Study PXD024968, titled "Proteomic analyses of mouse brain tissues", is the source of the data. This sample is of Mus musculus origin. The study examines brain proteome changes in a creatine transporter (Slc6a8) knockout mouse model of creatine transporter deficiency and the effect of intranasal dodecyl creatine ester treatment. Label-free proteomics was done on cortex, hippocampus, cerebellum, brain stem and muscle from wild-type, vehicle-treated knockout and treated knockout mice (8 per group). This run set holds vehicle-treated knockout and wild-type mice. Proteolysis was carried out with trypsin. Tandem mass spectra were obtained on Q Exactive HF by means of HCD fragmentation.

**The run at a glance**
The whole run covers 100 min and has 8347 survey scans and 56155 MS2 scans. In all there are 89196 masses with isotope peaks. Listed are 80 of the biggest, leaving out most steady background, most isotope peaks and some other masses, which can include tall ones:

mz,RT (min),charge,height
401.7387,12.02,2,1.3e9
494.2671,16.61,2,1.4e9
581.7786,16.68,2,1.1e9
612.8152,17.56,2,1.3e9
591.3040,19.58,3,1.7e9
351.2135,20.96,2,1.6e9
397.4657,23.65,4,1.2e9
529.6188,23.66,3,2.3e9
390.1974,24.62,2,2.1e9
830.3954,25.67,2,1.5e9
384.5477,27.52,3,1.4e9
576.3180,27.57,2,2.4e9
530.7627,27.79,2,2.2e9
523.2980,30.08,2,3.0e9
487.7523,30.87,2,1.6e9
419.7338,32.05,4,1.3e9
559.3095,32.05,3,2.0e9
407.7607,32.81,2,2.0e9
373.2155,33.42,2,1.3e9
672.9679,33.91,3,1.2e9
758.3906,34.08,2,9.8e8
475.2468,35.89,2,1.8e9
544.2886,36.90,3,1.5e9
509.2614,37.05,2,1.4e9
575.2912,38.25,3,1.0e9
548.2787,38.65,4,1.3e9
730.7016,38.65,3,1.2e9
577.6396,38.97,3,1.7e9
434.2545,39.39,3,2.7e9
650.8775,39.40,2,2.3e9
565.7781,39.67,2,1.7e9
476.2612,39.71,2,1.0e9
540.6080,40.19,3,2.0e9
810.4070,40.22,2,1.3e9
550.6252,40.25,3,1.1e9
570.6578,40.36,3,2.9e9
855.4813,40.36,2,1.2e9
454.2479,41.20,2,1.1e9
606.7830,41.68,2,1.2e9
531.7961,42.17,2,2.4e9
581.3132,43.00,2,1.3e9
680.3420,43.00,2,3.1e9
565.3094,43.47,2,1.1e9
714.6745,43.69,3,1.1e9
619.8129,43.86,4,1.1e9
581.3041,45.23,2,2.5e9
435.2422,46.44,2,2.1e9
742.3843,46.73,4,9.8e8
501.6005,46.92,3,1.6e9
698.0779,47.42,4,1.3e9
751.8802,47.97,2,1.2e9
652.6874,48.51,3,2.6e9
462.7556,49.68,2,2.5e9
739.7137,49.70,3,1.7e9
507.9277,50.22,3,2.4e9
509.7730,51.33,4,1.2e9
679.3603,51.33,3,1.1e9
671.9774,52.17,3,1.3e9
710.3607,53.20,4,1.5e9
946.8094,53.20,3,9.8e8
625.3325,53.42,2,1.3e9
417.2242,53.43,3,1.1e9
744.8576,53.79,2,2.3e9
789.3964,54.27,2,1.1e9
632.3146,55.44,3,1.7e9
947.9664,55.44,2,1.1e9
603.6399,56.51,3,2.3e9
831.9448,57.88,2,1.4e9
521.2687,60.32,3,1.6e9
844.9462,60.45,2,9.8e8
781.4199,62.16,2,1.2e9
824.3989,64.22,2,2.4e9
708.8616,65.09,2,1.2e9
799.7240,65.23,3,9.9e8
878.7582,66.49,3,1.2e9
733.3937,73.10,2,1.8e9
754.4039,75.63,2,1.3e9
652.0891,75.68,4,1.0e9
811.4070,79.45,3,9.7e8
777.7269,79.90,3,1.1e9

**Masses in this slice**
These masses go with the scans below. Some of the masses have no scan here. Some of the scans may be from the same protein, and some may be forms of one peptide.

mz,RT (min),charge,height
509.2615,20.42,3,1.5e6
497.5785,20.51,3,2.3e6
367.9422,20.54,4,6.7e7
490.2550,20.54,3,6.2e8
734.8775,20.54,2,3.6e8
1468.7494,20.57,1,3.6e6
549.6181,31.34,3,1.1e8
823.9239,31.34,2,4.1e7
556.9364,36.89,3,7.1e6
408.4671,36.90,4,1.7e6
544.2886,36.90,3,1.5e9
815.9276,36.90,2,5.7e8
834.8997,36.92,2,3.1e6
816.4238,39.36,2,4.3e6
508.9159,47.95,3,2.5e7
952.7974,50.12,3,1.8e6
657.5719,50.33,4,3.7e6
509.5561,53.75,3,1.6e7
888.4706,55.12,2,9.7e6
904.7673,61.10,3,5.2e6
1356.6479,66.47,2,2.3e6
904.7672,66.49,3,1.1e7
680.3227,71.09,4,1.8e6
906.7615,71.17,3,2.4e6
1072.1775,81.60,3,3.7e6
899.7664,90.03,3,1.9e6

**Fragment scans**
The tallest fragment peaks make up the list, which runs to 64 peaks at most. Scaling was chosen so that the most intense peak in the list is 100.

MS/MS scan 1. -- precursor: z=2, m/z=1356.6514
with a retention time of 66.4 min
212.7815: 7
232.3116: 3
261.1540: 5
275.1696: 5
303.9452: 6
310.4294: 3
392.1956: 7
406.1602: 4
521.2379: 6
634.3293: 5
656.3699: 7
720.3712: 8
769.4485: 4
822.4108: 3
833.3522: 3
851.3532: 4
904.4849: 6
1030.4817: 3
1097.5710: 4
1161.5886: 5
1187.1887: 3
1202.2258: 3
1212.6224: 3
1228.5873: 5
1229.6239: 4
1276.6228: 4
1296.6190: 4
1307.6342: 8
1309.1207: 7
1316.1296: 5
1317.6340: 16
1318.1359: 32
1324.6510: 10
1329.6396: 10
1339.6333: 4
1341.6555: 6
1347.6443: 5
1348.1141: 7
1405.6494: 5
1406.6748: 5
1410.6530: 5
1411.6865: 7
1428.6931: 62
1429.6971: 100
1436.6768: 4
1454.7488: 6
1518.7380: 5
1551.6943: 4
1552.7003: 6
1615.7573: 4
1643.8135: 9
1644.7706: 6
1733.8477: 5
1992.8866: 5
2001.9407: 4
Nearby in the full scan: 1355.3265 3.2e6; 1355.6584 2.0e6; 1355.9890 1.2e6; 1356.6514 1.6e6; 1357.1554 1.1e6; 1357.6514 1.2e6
Suggested sequence: EFEMSNLQSKIEDEQALGM[Oxidation]QLQK (90%)
Matched peaks: y6 720.3712; b11 1307.6342; y6-CH4SO 656.3699; p-NH3^2 1348.1141; y12-CH4SO 1341.6555; y13-CH4SO 1454.7488; b13 M+1 1552.7003; y8 904.4849; p-H2O^2 1347.6443; y12 1405.6494; y10 1161.5886; y15 1733.8477; b17 1992.8866; y13 1518.7380; y2 275.1696; b13 1551.6943; b12 1436.6768; b3 406.1602; b7 851.3532; y7-CH4SO 769.4485; y11 1276.6228; y11-CH4SO 1212.6224; b7-H2O 833.3522

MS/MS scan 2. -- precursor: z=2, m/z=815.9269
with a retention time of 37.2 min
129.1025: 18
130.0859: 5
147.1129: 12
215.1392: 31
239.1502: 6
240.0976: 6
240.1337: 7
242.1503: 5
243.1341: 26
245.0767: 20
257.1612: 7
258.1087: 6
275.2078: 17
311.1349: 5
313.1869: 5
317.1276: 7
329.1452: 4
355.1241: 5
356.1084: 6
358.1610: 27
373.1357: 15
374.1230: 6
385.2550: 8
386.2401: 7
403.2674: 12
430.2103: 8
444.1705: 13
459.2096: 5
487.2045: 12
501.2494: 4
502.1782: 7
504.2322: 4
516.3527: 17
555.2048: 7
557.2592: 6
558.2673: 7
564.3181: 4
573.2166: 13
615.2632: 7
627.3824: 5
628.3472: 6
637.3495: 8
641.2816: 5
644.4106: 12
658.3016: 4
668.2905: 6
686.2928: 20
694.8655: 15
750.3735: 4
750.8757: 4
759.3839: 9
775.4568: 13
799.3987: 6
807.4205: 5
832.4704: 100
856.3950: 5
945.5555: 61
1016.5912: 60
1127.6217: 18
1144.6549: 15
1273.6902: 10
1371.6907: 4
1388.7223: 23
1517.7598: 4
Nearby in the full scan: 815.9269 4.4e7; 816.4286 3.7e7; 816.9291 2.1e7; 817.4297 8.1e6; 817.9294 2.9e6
Suggested sequence: IEDEQALGMQLQKK (99%)
Matched peaks: y7 832.4704; y8 945.5555; y9 1016.5912; a2 215.1392; b3 358.1610; b2 243.1341; y12 1388.7223; int ED 245.0767; b6 686.2928; y1-H2O 129.1025; y10-NH3 1127.6217; y2 275.2078; y4 516.3527; int DEQ 373.1357; y10 1144.6549; y12^2 694.8655; int DEQA 444.1705; y6 775.4568; y3 403.2674; b4 487.2045; y1 147.1129; y5 644.4106; y11 1273.6902; y13^2 759.3839; int LGMQ 430.2103; y11^2 637.3495; y3-H2O 385.2550; int GMQ 317.1276; y3-NH3 386.2401; b5 615.2632; int QK 257.1612; int EDEQ 502.1782; int EQ-H2O 240.0976; y11-H2O^2 628.3472; int EQ 258.1087; b6-H2O 668.2905; int DEQ-H2O 355.1241; y1-NH3 130.0859; p-NH3^2 807.4205; int EQA-H2O 311.1349; b8 856.3950; a4 459.2096; int QAL 313.1869; y5-NH3 627.3824; int QL 242.1503; int EQA 329.1452; a6 658.3016; y10-NH3^2 564.3181; y13 1517.7598; int MQLQ 501.2494; y12-NH3 1371.6907; y13-NH3^2 750.8757; y13-H2O^2 750.3735

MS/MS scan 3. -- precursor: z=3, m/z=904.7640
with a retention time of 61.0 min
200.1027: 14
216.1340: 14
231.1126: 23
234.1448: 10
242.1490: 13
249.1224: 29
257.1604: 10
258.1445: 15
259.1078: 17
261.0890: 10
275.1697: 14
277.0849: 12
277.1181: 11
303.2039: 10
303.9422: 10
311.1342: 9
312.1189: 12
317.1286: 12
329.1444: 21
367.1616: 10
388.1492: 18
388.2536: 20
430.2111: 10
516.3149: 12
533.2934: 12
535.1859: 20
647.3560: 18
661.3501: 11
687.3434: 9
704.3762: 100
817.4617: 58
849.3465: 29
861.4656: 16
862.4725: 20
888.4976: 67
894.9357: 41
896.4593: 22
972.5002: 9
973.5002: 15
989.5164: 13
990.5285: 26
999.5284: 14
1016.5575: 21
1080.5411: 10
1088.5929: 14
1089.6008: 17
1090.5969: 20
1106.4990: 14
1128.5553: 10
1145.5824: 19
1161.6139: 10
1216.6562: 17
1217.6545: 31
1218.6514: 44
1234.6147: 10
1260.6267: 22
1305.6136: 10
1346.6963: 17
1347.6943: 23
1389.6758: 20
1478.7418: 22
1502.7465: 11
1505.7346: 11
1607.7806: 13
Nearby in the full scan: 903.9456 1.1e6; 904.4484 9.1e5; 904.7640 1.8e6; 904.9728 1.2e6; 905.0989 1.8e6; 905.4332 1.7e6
Suggested sequence: EFEM[Oxidation]SNLQSKIEDEQALGMQLQK (99%)
Matched peaks: y6 704.3762; y8 888.4976; y7 817.4617; b7-H2O 849.3465; a2 249.1224; y11 1260.6267; int EQA 329.1444; y9 1016.5575; b4-H2O 535.1859; y12 1389.6758; y3 388.2536; b3-H2O 388.1492; y5 647.3560; b2-H2O 259.1078; y2-NH3 258.1445; int QA 200.1027; y2 275.1697; y9-NH3 999.5284; int SK 216.1340; int LQ 242.1490; int EM[Oxidation] 277.0849; y4 516.3149; int GMQ 317.1286; y13 1502.7465; b2 277.1181; b11-H2O 1305.6136; y19^2 1080.5411; int LGMQ 430.2111; y2-H2O 257.1604; int EQA-H2O 311.1342; y6-NH3 687.3434

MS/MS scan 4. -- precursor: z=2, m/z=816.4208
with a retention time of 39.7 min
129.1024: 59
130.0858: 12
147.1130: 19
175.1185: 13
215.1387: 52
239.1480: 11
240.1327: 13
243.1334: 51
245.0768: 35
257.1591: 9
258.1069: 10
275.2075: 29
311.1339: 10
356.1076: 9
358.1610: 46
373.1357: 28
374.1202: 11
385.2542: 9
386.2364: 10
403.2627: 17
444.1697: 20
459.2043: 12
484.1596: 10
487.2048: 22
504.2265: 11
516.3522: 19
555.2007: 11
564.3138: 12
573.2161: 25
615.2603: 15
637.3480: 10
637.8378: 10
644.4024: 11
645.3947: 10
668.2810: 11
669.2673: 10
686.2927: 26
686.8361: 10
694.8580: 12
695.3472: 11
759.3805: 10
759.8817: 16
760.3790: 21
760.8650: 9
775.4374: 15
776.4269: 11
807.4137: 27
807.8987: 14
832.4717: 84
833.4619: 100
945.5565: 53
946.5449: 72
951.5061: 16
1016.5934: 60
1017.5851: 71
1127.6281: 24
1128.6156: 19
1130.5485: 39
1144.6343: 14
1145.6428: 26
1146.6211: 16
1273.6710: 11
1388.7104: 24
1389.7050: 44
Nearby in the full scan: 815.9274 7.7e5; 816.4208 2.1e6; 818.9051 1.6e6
Compared with scan 2, the neutral mass is about 0.99 Da heavier. The peaks in common include that scan's b3, b4, b5, b6, y1, y2, y3 and y4. Shifted by that mass: scan 2's y5 to 645.3947, y6 to 776.4269, y7 to 833.4619, y8 to 946.5449, y9 to 1017.5851.
Suggested sequence: IEDEQALGMQ[Deamidated]LQKK (90%) or IEDEQALGMQLQKK selected as M+1 (5%)
Matched peaks for the leading candidate: y7 833.4619; y8 946.5449; y9 1017.5851; y1-H2O 129.1024; a2 215.1387; b2 243.1334; b3 358.1610; y12 1389.7050; int ED 245.0768; y2 275.2075; int DEQ 373.1357; p-H2O^2 807.4137; b6 686.2927; y10 1145.6428; b4 487.2048; y13^2 M+1 760.3790; int DEQA 444.1697; y1 147.1130; y4 516.3522; y10-NH3 1128.6156; y3 403.2627; y13^2 759.8817; b5 615.2603; p-NH3^2 807.8987; y1-NH3 130.0858; y12^2 695.3472; b6-H2O 668.2810; int EDE 374.1202; y6 776.4269; int EQ 258.1069; y5 645.3947; b6-NH3 669.2673; y3-NH3 386.2364; y12-NH3^2 686.8361; y11^2 637.8378; int QK 257.1591; int EDE-H2O 356.1076; y3-H2O 385.2542

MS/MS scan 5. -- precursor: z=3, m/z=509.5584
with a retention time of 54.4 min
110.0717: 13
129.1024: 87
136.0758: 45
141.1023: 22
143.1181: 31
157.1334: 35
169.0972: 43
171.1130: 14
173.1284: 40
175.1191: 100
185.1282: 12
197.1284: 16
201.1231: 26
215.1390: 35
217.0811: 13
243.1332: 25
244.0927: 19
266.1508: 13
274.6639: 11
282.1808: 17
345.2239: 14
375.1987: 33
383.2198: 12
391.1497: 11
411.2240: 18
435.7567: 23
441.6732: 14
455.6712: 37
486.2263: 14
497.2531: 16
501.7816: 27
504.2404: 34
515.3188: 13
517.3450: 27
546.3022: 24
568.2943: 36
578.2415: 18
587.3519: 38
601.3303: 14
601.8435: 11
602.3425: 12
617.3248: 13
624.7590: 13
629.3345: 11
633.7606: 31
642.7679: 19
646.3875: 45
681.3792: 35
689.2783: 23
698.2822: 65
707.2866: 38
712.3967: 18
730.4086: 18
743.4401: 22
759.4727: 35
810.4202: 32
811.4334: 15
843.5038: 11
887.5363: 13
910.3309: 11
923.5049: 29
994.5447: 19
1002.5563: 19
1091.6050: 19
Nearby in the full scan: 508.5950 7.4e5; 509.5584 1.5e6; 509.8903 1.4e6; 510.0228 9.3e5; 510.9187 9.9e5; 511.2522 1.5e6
Suggested sequence: IEELEEEIEAER + a potassium ion in place of a proton (+37.956 Da) (site open) (45%) or IEELEEELEAER plus a potassium ion in place of a proton (+37.956 Da), site not determined (45%)
Matched peaks for the leading candidate: y1 175.1191; y11-H2O^2 698.2822; y11^2 707.2866; a2 215.1390; y4 504.2404; y3 375.1987; y10-H2O^2 633.7606; b2 243.1332; y10^2 642.7679; y9^2 578.2415; y4-H2O 486.2263; y5 617.3248; b7 910.3309

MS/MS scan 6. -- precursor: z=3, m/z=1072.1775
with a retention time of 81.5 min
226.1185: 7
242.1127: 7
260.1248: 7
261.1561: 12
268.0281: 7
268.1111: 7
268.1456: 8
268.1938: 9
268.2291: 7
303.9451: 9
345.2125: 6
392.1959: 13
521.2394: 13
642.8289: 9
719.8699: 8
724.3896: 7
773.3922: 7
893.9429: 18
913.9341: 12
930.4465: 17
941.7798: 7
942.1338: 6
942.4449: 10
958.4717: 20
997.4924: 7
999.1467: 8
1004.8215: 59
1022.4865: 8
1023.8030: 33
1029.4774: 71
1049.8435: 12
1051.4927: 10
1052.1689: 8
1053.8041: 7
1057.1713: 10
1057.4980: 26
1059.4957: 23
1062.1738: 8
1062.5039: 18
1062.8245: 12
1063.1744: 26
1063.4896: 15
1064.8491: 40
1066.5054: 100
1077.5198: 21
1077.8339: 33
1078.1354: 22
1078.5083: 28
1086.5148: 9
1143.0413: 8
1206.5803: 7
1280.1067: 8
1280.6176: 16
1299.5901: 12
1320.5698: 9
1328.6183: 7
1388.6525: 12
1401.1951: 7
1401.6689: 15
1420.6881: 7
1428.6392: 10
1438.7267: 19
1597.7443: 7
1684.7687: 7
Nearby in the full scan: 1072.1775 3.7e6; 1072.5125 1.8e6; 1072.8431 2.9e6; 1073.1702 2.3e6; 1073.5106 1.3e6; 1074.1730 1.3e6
Suggested sequence: SDLSRELEEISERLEEAGGATSAQIEMNK plus a sodium ion in place of a proton (+21.982 Da), site not determined (40%) or something else (60%)
Matched peaks: p-NH3^3 1066.5054; y27^3 1004.8215; y20^2 1078.5083; b9 1059.4957; b20-H2O^2 1077.5198; b16^2 958.4717; b15^2 893.9429; b8 930.4465; b24^2 M+1 1280.6176; y3 392.1959; b9-H2O^2 521.2394; y17^2 913.9341; y2 261.1561; b12 1388.6525; y13 1299.5901; y14 1428.6392; y8 942.4449; b20^2 1086.5148; b24^2 1280.1067; b18^2 1022.4865; y21^2 1143.0413; int ATS-H2O 242.1127; y24^2 1328.6183; int ATS 260.1248

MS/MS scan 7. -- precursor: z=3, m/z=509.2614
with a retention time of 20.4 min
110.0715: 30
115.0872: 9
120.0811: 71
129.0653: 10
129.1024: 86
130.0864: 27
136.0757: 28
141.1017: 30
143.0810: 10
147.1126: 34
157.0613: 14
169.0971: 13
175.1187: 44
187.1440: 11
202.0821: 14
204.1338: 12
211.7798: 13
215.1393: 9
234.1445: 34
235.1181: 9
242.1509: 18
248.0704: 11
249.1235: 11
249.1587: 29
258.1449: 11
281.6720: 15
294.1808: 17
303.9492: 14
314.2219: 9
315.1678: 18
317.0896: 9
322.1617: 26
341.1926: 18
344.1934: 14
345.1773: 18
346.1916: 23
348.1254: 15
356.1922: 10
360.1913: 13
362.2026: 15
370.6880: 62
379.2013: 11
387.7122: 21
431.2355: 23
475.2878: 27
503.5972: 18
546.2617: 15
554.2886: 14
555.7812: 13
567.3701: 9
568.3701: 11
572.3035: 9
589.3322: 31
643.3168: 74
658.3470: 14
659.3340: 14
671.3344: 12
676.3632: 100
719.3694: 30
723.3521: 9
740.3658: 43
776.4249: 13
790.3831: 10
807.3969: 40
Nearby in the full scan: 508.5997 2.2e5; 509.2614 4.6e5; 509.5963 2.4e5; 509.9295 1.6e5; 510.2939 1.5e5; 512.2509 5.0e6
Suggested sequence: KK[Carbamidomethyl]EFEMSNLQSK (45%) or K[Carbamidomethyl]KEFEMSNLQSK (25%) or something else (30%)
Matched peaks for the leading candidate: y6 676.3632; y1-H2O 129.1024; imm F 120.0811; y7 807.3969; y1 147.1126; y2 234.1445; y5 589.3322; b5 719.3694; y1-NH3 130.0864; y4 475.2878; y3-NH3 345.1773; int SNL 315.1678; y3 362.2026; y6-H2O 658.3470; y6-NH3 659.3340; y3-H2O 344.1934; b5^2 360.1913; y7-NH3 790.3831; int NLQ 356.1922; y5-NH3 572.3035; b2 314.2219

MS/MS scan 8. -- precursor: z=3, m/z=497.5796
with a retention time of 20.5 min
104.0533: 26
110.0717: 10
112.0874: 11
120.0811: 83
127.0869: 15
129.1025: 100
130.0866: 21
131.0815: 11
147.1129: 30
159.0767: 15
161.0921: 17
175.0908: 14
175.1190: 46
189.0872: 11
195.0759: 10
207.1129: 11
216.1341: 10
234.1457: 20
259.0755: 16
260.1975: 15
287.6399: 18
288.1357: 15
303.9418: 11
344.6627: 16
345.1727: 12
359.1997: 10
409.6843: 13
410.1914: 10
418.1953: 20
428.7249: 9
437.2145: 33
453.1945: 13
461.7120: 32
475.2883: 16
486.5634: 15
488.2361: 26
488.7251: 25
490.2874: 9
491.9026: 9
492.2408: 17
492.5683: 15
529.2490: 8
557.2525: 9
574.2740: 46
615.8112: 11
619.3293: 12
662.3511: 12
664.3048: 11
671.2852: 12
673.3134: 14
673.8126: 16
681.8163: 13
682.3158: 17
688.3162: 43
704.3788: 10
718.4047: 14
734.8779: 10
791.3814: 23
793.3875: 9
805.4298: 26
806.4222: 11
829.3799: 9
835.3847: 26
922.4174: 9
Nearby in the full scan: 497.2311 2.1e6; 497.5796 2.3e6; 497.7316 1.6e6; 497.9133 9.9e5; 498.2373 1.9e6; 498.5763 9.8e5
Suggested sequence: unidentified

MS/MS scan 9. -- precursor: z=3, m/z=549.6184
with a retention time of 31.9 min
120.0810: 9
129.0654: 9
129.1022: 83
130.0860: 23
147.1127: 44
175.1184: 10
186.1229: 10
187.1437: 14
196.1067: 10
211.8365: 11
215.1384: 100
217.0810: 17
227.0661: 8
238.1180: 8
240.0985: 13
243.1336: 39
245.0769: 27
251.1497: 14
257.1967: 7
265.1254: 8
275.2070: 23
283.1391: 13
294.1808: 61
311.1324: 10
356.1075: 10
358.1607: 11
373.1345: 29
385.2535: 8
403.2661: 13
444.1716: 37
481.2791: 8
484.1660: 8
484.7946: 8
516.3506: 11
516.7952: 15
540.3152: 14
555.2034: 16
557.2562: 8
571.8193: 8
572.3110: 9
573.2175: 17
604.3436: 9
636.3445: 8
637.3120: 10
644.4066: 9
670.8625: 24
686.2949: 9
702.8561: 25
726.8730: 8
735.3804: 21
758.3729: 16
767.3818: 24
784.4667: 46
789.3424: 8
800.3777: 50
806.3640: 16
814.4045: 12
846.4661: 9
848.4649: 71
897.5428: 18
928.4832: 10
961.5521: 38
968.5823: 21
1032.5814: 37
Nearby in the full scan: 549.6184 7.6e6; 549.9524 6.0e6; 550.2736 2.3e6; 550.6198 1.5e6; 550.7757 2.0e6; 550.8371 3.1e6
Against scan 2, the neutral mass is about 15.99 Da heavier. Recurring here: that scan's b2, b3, b6, y1, y2, y3, y4 and y5. Shifted by that mass, divided by the ion's charge: scan 2's y7 to 848.4649, y8 to 961.5521, y9 to 1032.5814, y12^2 to 702.8561, y13^2 to 767.3818.
Suggested sequence: IEDEQALGM[Oxidation]QLQKK (99%)
Matched peaks: a2 215.1384; y1-H2O 129.1022; y7 848.4649; y7-CH4SO 784.4667; y1 147.1127; b2 243.1336; y8 961.5521; y9 1032.5814; int DEQA 444.1716; int DEQ 373.1345; int ED 245.0769; y12^2 702.8561; y13^2 767.3818; y12-CH4SO^2 670.8625; y1-NH3 130.0860; y2 275.2070; y9-CH4SO 968.5823; y13-CH4SO^2 735.3804; int ED-CO 217.0810; y13-H2O^2 758.3729; y9^2 516.7952; y3 403.2661; y4 516.3506; b3 358.1607; y10-NH3^2 572.3110; y5 644.4066; b6 686.2949; y3-H2O 385.2535; int ED-H2O 227.0661; y9-CH4SO^2 484.7946; y11-H2O^2 636.3445; y8^2 481.2791; y2-H2O 257.1967

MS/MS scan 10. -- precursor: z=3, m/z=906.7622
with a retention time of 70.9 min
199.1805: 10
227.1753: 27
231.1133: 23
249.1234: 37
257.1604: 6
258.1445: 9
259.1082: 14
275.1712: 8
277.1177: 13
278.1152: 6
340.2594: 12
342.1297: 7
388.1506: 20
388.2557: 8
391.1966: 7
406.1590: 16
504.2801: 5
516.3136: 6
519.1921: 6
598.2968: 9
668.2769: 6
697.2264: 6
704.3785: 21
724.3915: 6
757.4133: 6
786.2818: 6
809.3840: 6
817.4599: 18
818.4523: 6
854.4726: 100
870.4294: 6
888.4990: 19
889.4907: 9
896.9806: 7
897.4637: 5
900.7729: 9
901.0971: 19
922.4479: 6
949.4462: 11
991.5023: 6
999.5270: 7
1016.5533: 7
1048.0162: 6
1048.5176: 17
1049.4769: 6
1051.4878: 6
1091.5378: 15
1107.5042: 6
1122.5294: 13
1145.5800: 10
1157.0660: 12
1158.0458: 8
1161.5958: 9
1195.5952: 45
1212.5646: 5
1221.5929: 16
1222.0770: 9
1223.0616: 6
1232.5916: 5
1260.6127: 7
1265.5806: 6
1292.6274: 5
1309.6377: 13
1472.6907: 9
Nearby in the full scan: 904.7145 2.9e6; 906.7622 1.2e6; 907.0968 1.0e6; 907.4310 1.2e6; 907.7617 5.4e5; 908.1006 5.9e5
Compared with scan 3, this peptide measures about 5.99 Da heavier. The peaks in common include that scan's y2, y3, y4, y6, y7, y8, y9 and y11.
Suggested sequence: EFEMSNLQSKIEDEQALGMQLQK, carrying a sodium ion in place of a proton (+21.982 Da) at an undetermined site (90%)
Matched peaks: a2 249.1234; y6 704.3785; b3-H2O 388.1506; p-NH3^3 901.0971; y8 888.4990; y7 817.4599; b3 406.1590; y21^2 1221.5929; y19^2 1091.5378; b2-H2O 259.1082; b2 277.1177; y20^2 1157.0660; y10 1145.5800; p-H2O^3 900.7729; y2-NH3 258.1445; y2 275.1712; y3 388.2557; y11 1260.6127; y9-NH3 999.5270; y9 1016.5533; y4 516.3136; y2-H2O 257.1604; y18^2 1048.0162; b4-H2O 519.1921; y15^2 870.4294; y21-H2O^2 1212.5646

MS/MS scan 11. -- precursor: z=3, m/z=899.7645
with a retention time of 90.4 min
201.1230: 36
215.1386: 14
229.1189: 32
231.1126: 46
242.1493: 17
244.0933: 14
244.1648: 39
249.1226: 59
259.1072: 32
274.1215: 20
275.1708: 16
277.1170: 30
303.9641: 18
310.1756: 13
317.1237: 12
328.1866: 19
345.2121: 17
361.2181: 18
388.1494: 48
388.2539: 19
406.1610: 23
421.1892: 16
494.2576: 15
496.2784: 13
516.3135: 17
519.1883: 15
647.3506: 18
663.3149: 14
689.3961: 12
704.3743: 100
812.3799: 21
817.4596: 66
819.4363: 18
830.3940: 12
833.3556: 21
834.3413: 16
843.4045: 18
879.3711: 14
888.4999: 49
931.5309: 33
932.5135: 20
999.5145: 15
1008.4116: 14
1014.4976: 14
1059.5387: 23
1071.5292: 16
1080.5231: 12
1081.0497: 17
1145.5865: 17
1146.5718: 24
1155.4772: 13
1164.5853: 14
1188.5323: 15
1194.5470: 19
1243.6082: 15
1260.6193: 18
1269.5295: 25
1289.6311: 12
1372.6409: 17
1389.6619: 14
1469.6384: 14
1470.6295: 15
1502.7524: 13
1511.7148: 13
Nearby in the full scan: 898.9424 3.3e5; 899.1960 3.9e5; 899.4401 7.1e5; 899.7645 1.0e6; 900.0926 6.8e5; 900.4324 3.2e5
Compared with scan 3, this peptide measures about 15.00 Da lighter. Recurring here: that scan's y4, y5, y6, y7, y8, y11, y12 and y13.
Suggested sequence: EFEMSN[Deamidated]LQSKIEDEQALGMQLQK (50%) or EFEMSNLQ[Deamidated]SKIEDEQALGMQLQK (40%) or EFEMSNLQSKIEDEQALGMQLQK selected as M+1 (5%)
Matched peaks for the leading candidate: y6 704.3743; y7 817.4596; a2 249.1226; y8 888.4999; b3-H2O 388.1494; int N[Deamidated]L-CO 201.1230; b2-H2O 259.1072; int N[Deamidated]L 229.1189; b2 277.1170; y20^2 1146.5718; b3 406.1610; y3 388.2539; y5 647.3506; y11 1260.6193; y19^2 1081.0497; y4 516.3135; int LQ 242.1493; y12-NH3 1372.6409; y10 1145.5865; y2 275.1708; b7-H2O 834.3413; y9-NH3 999.5145; b4-H2O 519.1883; y11-NH3 1243.6082; y12 1389.6619; y13 1502.7524

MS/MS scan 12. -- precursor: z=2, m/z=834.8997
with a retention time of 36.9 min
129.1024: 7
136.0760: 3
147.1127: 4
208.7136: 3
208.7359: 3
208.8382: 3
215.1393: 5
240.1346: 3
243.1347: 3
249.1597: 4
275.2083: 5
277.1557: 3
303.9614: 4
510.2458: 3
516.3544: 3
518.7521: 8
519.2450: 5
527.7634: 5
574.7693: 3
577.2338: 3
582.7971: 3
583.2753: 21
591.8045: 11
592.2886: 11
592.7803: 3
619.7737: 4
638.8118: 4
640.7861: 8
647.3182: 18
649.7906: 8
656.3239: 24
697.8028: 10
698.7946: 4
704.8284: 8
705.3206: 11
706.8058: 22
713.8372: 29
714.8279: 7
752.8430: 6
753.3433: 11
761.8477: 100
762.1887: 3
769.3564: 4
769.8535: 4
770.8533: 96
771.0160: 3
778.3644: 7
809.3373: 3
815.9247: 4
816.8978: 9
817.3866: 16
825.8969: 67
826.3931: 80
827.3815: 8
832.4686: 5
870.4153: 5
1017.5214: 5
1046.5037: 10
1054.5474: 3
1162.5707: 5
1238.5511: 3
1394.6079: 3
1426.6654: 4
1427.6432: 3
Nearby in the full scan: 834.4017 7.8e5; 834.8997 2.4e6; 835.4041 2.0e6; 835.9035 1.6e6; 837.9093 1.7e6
Suggested sequence: none found

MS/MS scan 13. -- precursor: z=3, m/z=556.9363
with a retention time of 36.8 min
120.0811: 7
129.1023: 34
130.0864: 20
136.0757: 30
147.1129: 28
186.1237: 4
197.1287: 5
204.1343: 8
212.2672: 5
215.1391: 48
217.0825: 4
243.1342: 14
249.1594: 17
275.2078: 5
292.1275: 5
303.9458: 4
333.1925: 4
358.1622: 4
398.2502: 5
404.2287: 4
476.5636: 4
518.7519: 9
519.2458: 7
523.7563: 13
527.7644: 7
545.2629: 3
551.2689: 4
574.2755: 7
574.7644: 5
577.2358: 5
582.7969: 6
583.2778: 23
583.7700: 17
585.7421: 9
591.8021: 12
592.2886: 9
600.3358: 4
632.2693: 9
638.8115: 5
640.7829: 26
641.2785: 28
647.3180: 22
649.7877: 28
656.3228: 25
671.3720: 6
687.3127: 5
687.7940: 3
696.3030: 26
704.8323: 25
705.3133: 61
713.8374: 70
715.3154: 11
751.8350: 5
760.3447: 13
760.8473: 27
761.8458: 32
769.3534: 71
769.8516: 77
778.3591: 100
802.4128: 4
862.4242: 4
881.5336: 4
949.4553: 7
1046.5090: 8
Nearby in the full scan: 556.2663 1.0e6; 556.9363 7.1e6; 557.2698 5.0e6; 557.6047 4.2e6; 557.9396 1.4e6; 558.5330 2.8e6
Suggested sequence: unknown

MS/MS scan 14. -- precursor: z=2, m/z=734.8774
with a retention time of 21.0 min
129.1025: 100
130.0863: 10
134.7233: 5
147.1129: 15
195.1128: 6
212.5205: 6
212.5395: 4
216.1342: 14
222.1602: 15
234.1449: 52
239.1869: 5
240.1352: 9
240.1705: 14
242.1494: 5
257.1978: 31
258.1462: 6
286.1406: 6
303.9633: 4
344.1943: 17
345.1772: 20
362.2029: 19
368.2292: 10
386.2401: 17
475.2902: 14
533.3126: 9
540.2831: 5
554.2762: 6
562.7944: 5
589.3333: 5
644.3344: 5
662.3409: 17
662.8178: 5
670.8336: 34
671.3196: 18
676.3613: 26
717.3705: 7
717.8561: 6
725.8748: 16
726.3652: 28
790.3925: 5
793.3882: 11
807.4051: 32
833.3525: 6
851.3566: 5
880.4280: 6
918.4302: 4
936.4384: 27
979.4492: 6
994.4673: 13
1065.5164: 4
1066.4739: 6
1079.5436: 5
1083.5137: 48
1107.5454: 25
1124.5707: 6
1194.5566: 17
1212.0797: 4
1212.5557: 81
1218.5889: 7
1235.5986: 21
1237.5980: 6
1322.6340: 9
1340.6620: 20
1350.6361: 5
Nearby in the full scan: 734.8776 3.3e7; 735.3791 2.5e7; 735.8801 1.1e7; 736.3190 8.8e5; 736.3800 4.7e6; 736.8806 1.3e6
Suggested sequence: KKEFEMSNLQSK (99%)
Matched peaks: y1-H2O 129.1025; y10 1212.5557; y2 234.1449; y9 1083.5137; y11^2 670.8336; y7 807.4051; b2 257.1978; p-NH3^2 726.3652; y8 936.4384; y6 676.3613; b9 1107.5454; b10 1235.5986; y11 1340.6620; y3-NH3 345.1772; y3 362.2029; b5 662.3409; y3-H2O 344.1943; b3 386.2401; y10-H2O 1194.5566; p-H2O^2 725.8748; y1 147.1129; y2-H2O 216.1342; y4 475.2902; b2-NH3 240.1705; b8 994.4673; b6 793.3882; b3-H2O 368.2292; y1-NH3 130.0863; b4 533.3126; int KE-H2O 240.1352; b11 1322.6340; b10-NH3 1218.5889; b9^2 554.2762; int KE 258.1462; b7 880.4280; y9-NH3 1066.4739; b5-H2O 644.3344; int LQ 242.1494; y5 589.3333; b2-H2O 239.1869; y8-H2O 918.4302; y9-H2O 1065.5164

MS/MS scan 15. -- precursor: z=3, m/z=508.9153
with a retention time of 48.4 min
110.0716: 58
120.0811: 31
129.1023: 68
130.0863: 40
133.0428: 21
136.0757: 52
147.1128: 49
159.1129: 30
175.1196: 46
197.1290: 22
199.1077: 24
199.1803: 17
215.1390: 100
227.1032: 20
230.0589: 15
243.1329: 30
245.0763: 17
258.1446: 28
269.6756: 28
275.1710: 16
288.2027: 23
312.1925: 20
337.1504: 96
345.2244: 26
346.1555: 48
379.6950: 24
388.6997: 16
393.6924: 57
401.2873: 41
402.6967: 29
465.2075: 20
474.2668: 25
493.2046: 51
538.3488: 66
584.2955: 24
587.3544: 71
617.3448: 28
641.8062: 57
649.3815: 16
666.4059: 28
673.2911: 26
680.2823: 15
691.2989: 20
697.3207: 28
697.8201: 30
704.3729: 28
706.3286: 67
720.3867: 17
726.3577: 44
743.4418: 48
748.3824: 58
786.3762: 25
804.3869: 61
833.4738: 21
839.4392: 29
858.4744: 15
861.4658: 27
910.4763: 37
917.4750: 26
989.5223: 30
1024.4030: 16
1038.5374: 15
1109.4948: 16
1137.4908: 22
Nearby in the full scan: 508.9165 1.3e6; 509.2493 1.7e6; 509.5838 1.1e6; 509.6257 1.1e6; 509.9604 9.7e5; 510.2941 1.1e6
Suggested sequence: unidentified

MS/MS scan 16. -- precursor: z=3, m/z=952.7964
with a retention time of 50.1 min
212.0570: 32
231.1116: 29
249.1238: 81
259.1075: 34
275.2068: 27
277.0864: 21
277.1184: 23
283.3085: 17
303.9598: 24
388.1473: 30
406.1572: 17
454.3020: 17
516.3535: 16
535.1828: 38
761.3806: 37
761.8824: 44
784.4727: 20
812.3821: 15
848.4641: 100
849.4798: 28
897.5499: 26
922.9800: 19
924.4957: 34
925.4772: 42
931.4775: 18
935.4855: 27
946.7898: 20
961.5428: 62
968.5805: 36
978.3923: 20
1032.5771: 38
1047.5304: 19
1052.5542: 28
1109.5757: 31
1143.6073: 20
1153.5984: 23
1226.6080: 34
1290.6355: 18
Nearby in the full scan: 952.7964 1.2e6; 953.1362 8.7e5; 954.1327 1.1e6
Against scan 3, the neutral mass is about 144.10 Da heavier. The peaks in common include that scan's b2. Moved by the same mass: scan 3's y6 to 848.4641 (y7 here), y7 to 961.5428 (y8 here), y8 to 1032.5771 (y9 here).
Suggested sequence: EFEM[Oxidation]SNLQSKIEDEQALGM[Oxidation]QLQKK (90%)
Matched peaks: y7 848.4641; a2 249.1238; y8 961.5428; y9 1032.5771; b4-H2O 535.1828; y9-CH4SO 968.5805; b2-H2O 259.1075; b3-H2O 388.1473; y2 275.2068; y8-CH4SO 897.5499; b2 277.1184; int EM[Oxidation] 277.0864; p-H2O^3 946.7898; b8-NH3 978.3923; y10-NH3 1143.6073; y16-NH3^2 922.9800; y22^2 1290.6355; y16^2 931.4775; b3 406.1572; y4 516.3535

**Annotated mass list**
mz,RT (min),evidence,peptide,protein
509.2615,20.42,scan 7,KK[Carbamidomethyl]EFEMSNLQSK (only a guess),"Myh4 (or a close relative), if the peptide is right"
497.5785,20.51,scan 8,no label,-
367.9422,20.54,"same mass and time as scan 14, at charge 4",KKEFEMSNLQSK,Myh4 (or a close relative)
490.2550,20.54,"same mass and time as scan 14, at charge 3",KKEFEMSNLQSK,Myh4 (or a close relative)
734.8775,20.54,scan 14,KKEFEMSNLQSK,Myh4 (or a close relative)
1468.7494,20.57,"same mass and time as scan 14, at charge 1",KKEFEMSNLQSK,Myh4 (or a close relative)
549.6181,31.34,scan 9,IEDEQALGM[Oxidation]QLQKK,Myh4 (or a close relative)
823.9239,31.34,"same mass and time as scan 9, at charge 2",IEDEQALGM[Oxidation]QLQKK,Myh4 (or a close relative)
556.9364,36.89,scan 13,no label,-
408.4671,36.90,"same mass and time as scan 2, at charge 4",IEDEQALGMQLQKK,Myh4 (or a close relative)
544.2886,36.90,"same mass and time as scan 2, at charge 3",IEDEQALGMQLQKK,Myh4 (or a close relative)
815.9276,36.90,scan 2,IEDEQALGMQLQKK,Myh4 (or a close relative)
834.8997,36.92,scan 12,no label,-
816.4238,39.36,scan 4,IEDEQALGMQ[Deamidated]LQKK,Myh4 (or a close relative)
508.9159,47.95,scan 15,no label,-
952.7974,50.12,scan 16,EFEM[Oxidation]SNLQSKIEDEQALGM[Oxidation]QLQKK,Myh4 (or a close relative)
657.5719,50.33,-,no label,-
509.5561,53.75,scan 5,"IEELEEEIEAER, carrying a potassium ion in place of a proton (+37.956 Da) at an undetermined site (I or L uncertain)",Myh4 (or a close relative)
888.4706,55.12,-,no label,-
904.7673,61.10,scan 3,EFEM[Oxidation]SNLQSKIEDEQALGMQLQK,Myh4 (or a close relative)
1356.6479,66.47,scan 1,EFEMSNLQSKIEDEQALGM[Oxidation]QLQK,Myh4 (or a close relative)
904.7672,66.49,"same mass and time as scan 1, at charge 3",EFEMSNLQSKIEDEQALGM[Oxidation]QLQK,Myh4 (or a close relative)
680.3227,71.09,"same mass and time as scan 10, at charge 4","EFEMSNLQSKIEDEQALGMQLQK, carrying a sodium ion in place of a proton (+21.982 Da) at an undetermined site",Myh4 (or a close relative)
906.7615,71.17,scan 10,EFEMSNLQSKIEDEQALGMQLQK with a sodium ion in place of a proton (+21.982 Da); the site is not settled,Myh4 (or a close relative)
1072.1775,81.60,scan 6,"SDLSRELEEISERLEEAGGATSAQIEMNK plus a sodium ion in place of a proton (+21.982 Da), site not determined (only a guess)","Myh4 (or a close relative), if the peptide is right"
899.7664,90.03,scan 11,EFEMSN[Deamidated]LQSKIEDEQALGMQLQK (modification uncertain),Myh4 (or a close relative)

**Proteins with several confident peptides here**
- Scans 1, 2, 3, 4, 5, 9, 10, 11, 14 and 16: 5 peptides of Myosin-4 (Myh4, Q5SX39). These scans cover residues 1086-1111 and 1119-1130 of its 1939 residues. Each could also come from a close relative. Scans 6 and 7 may belong here too.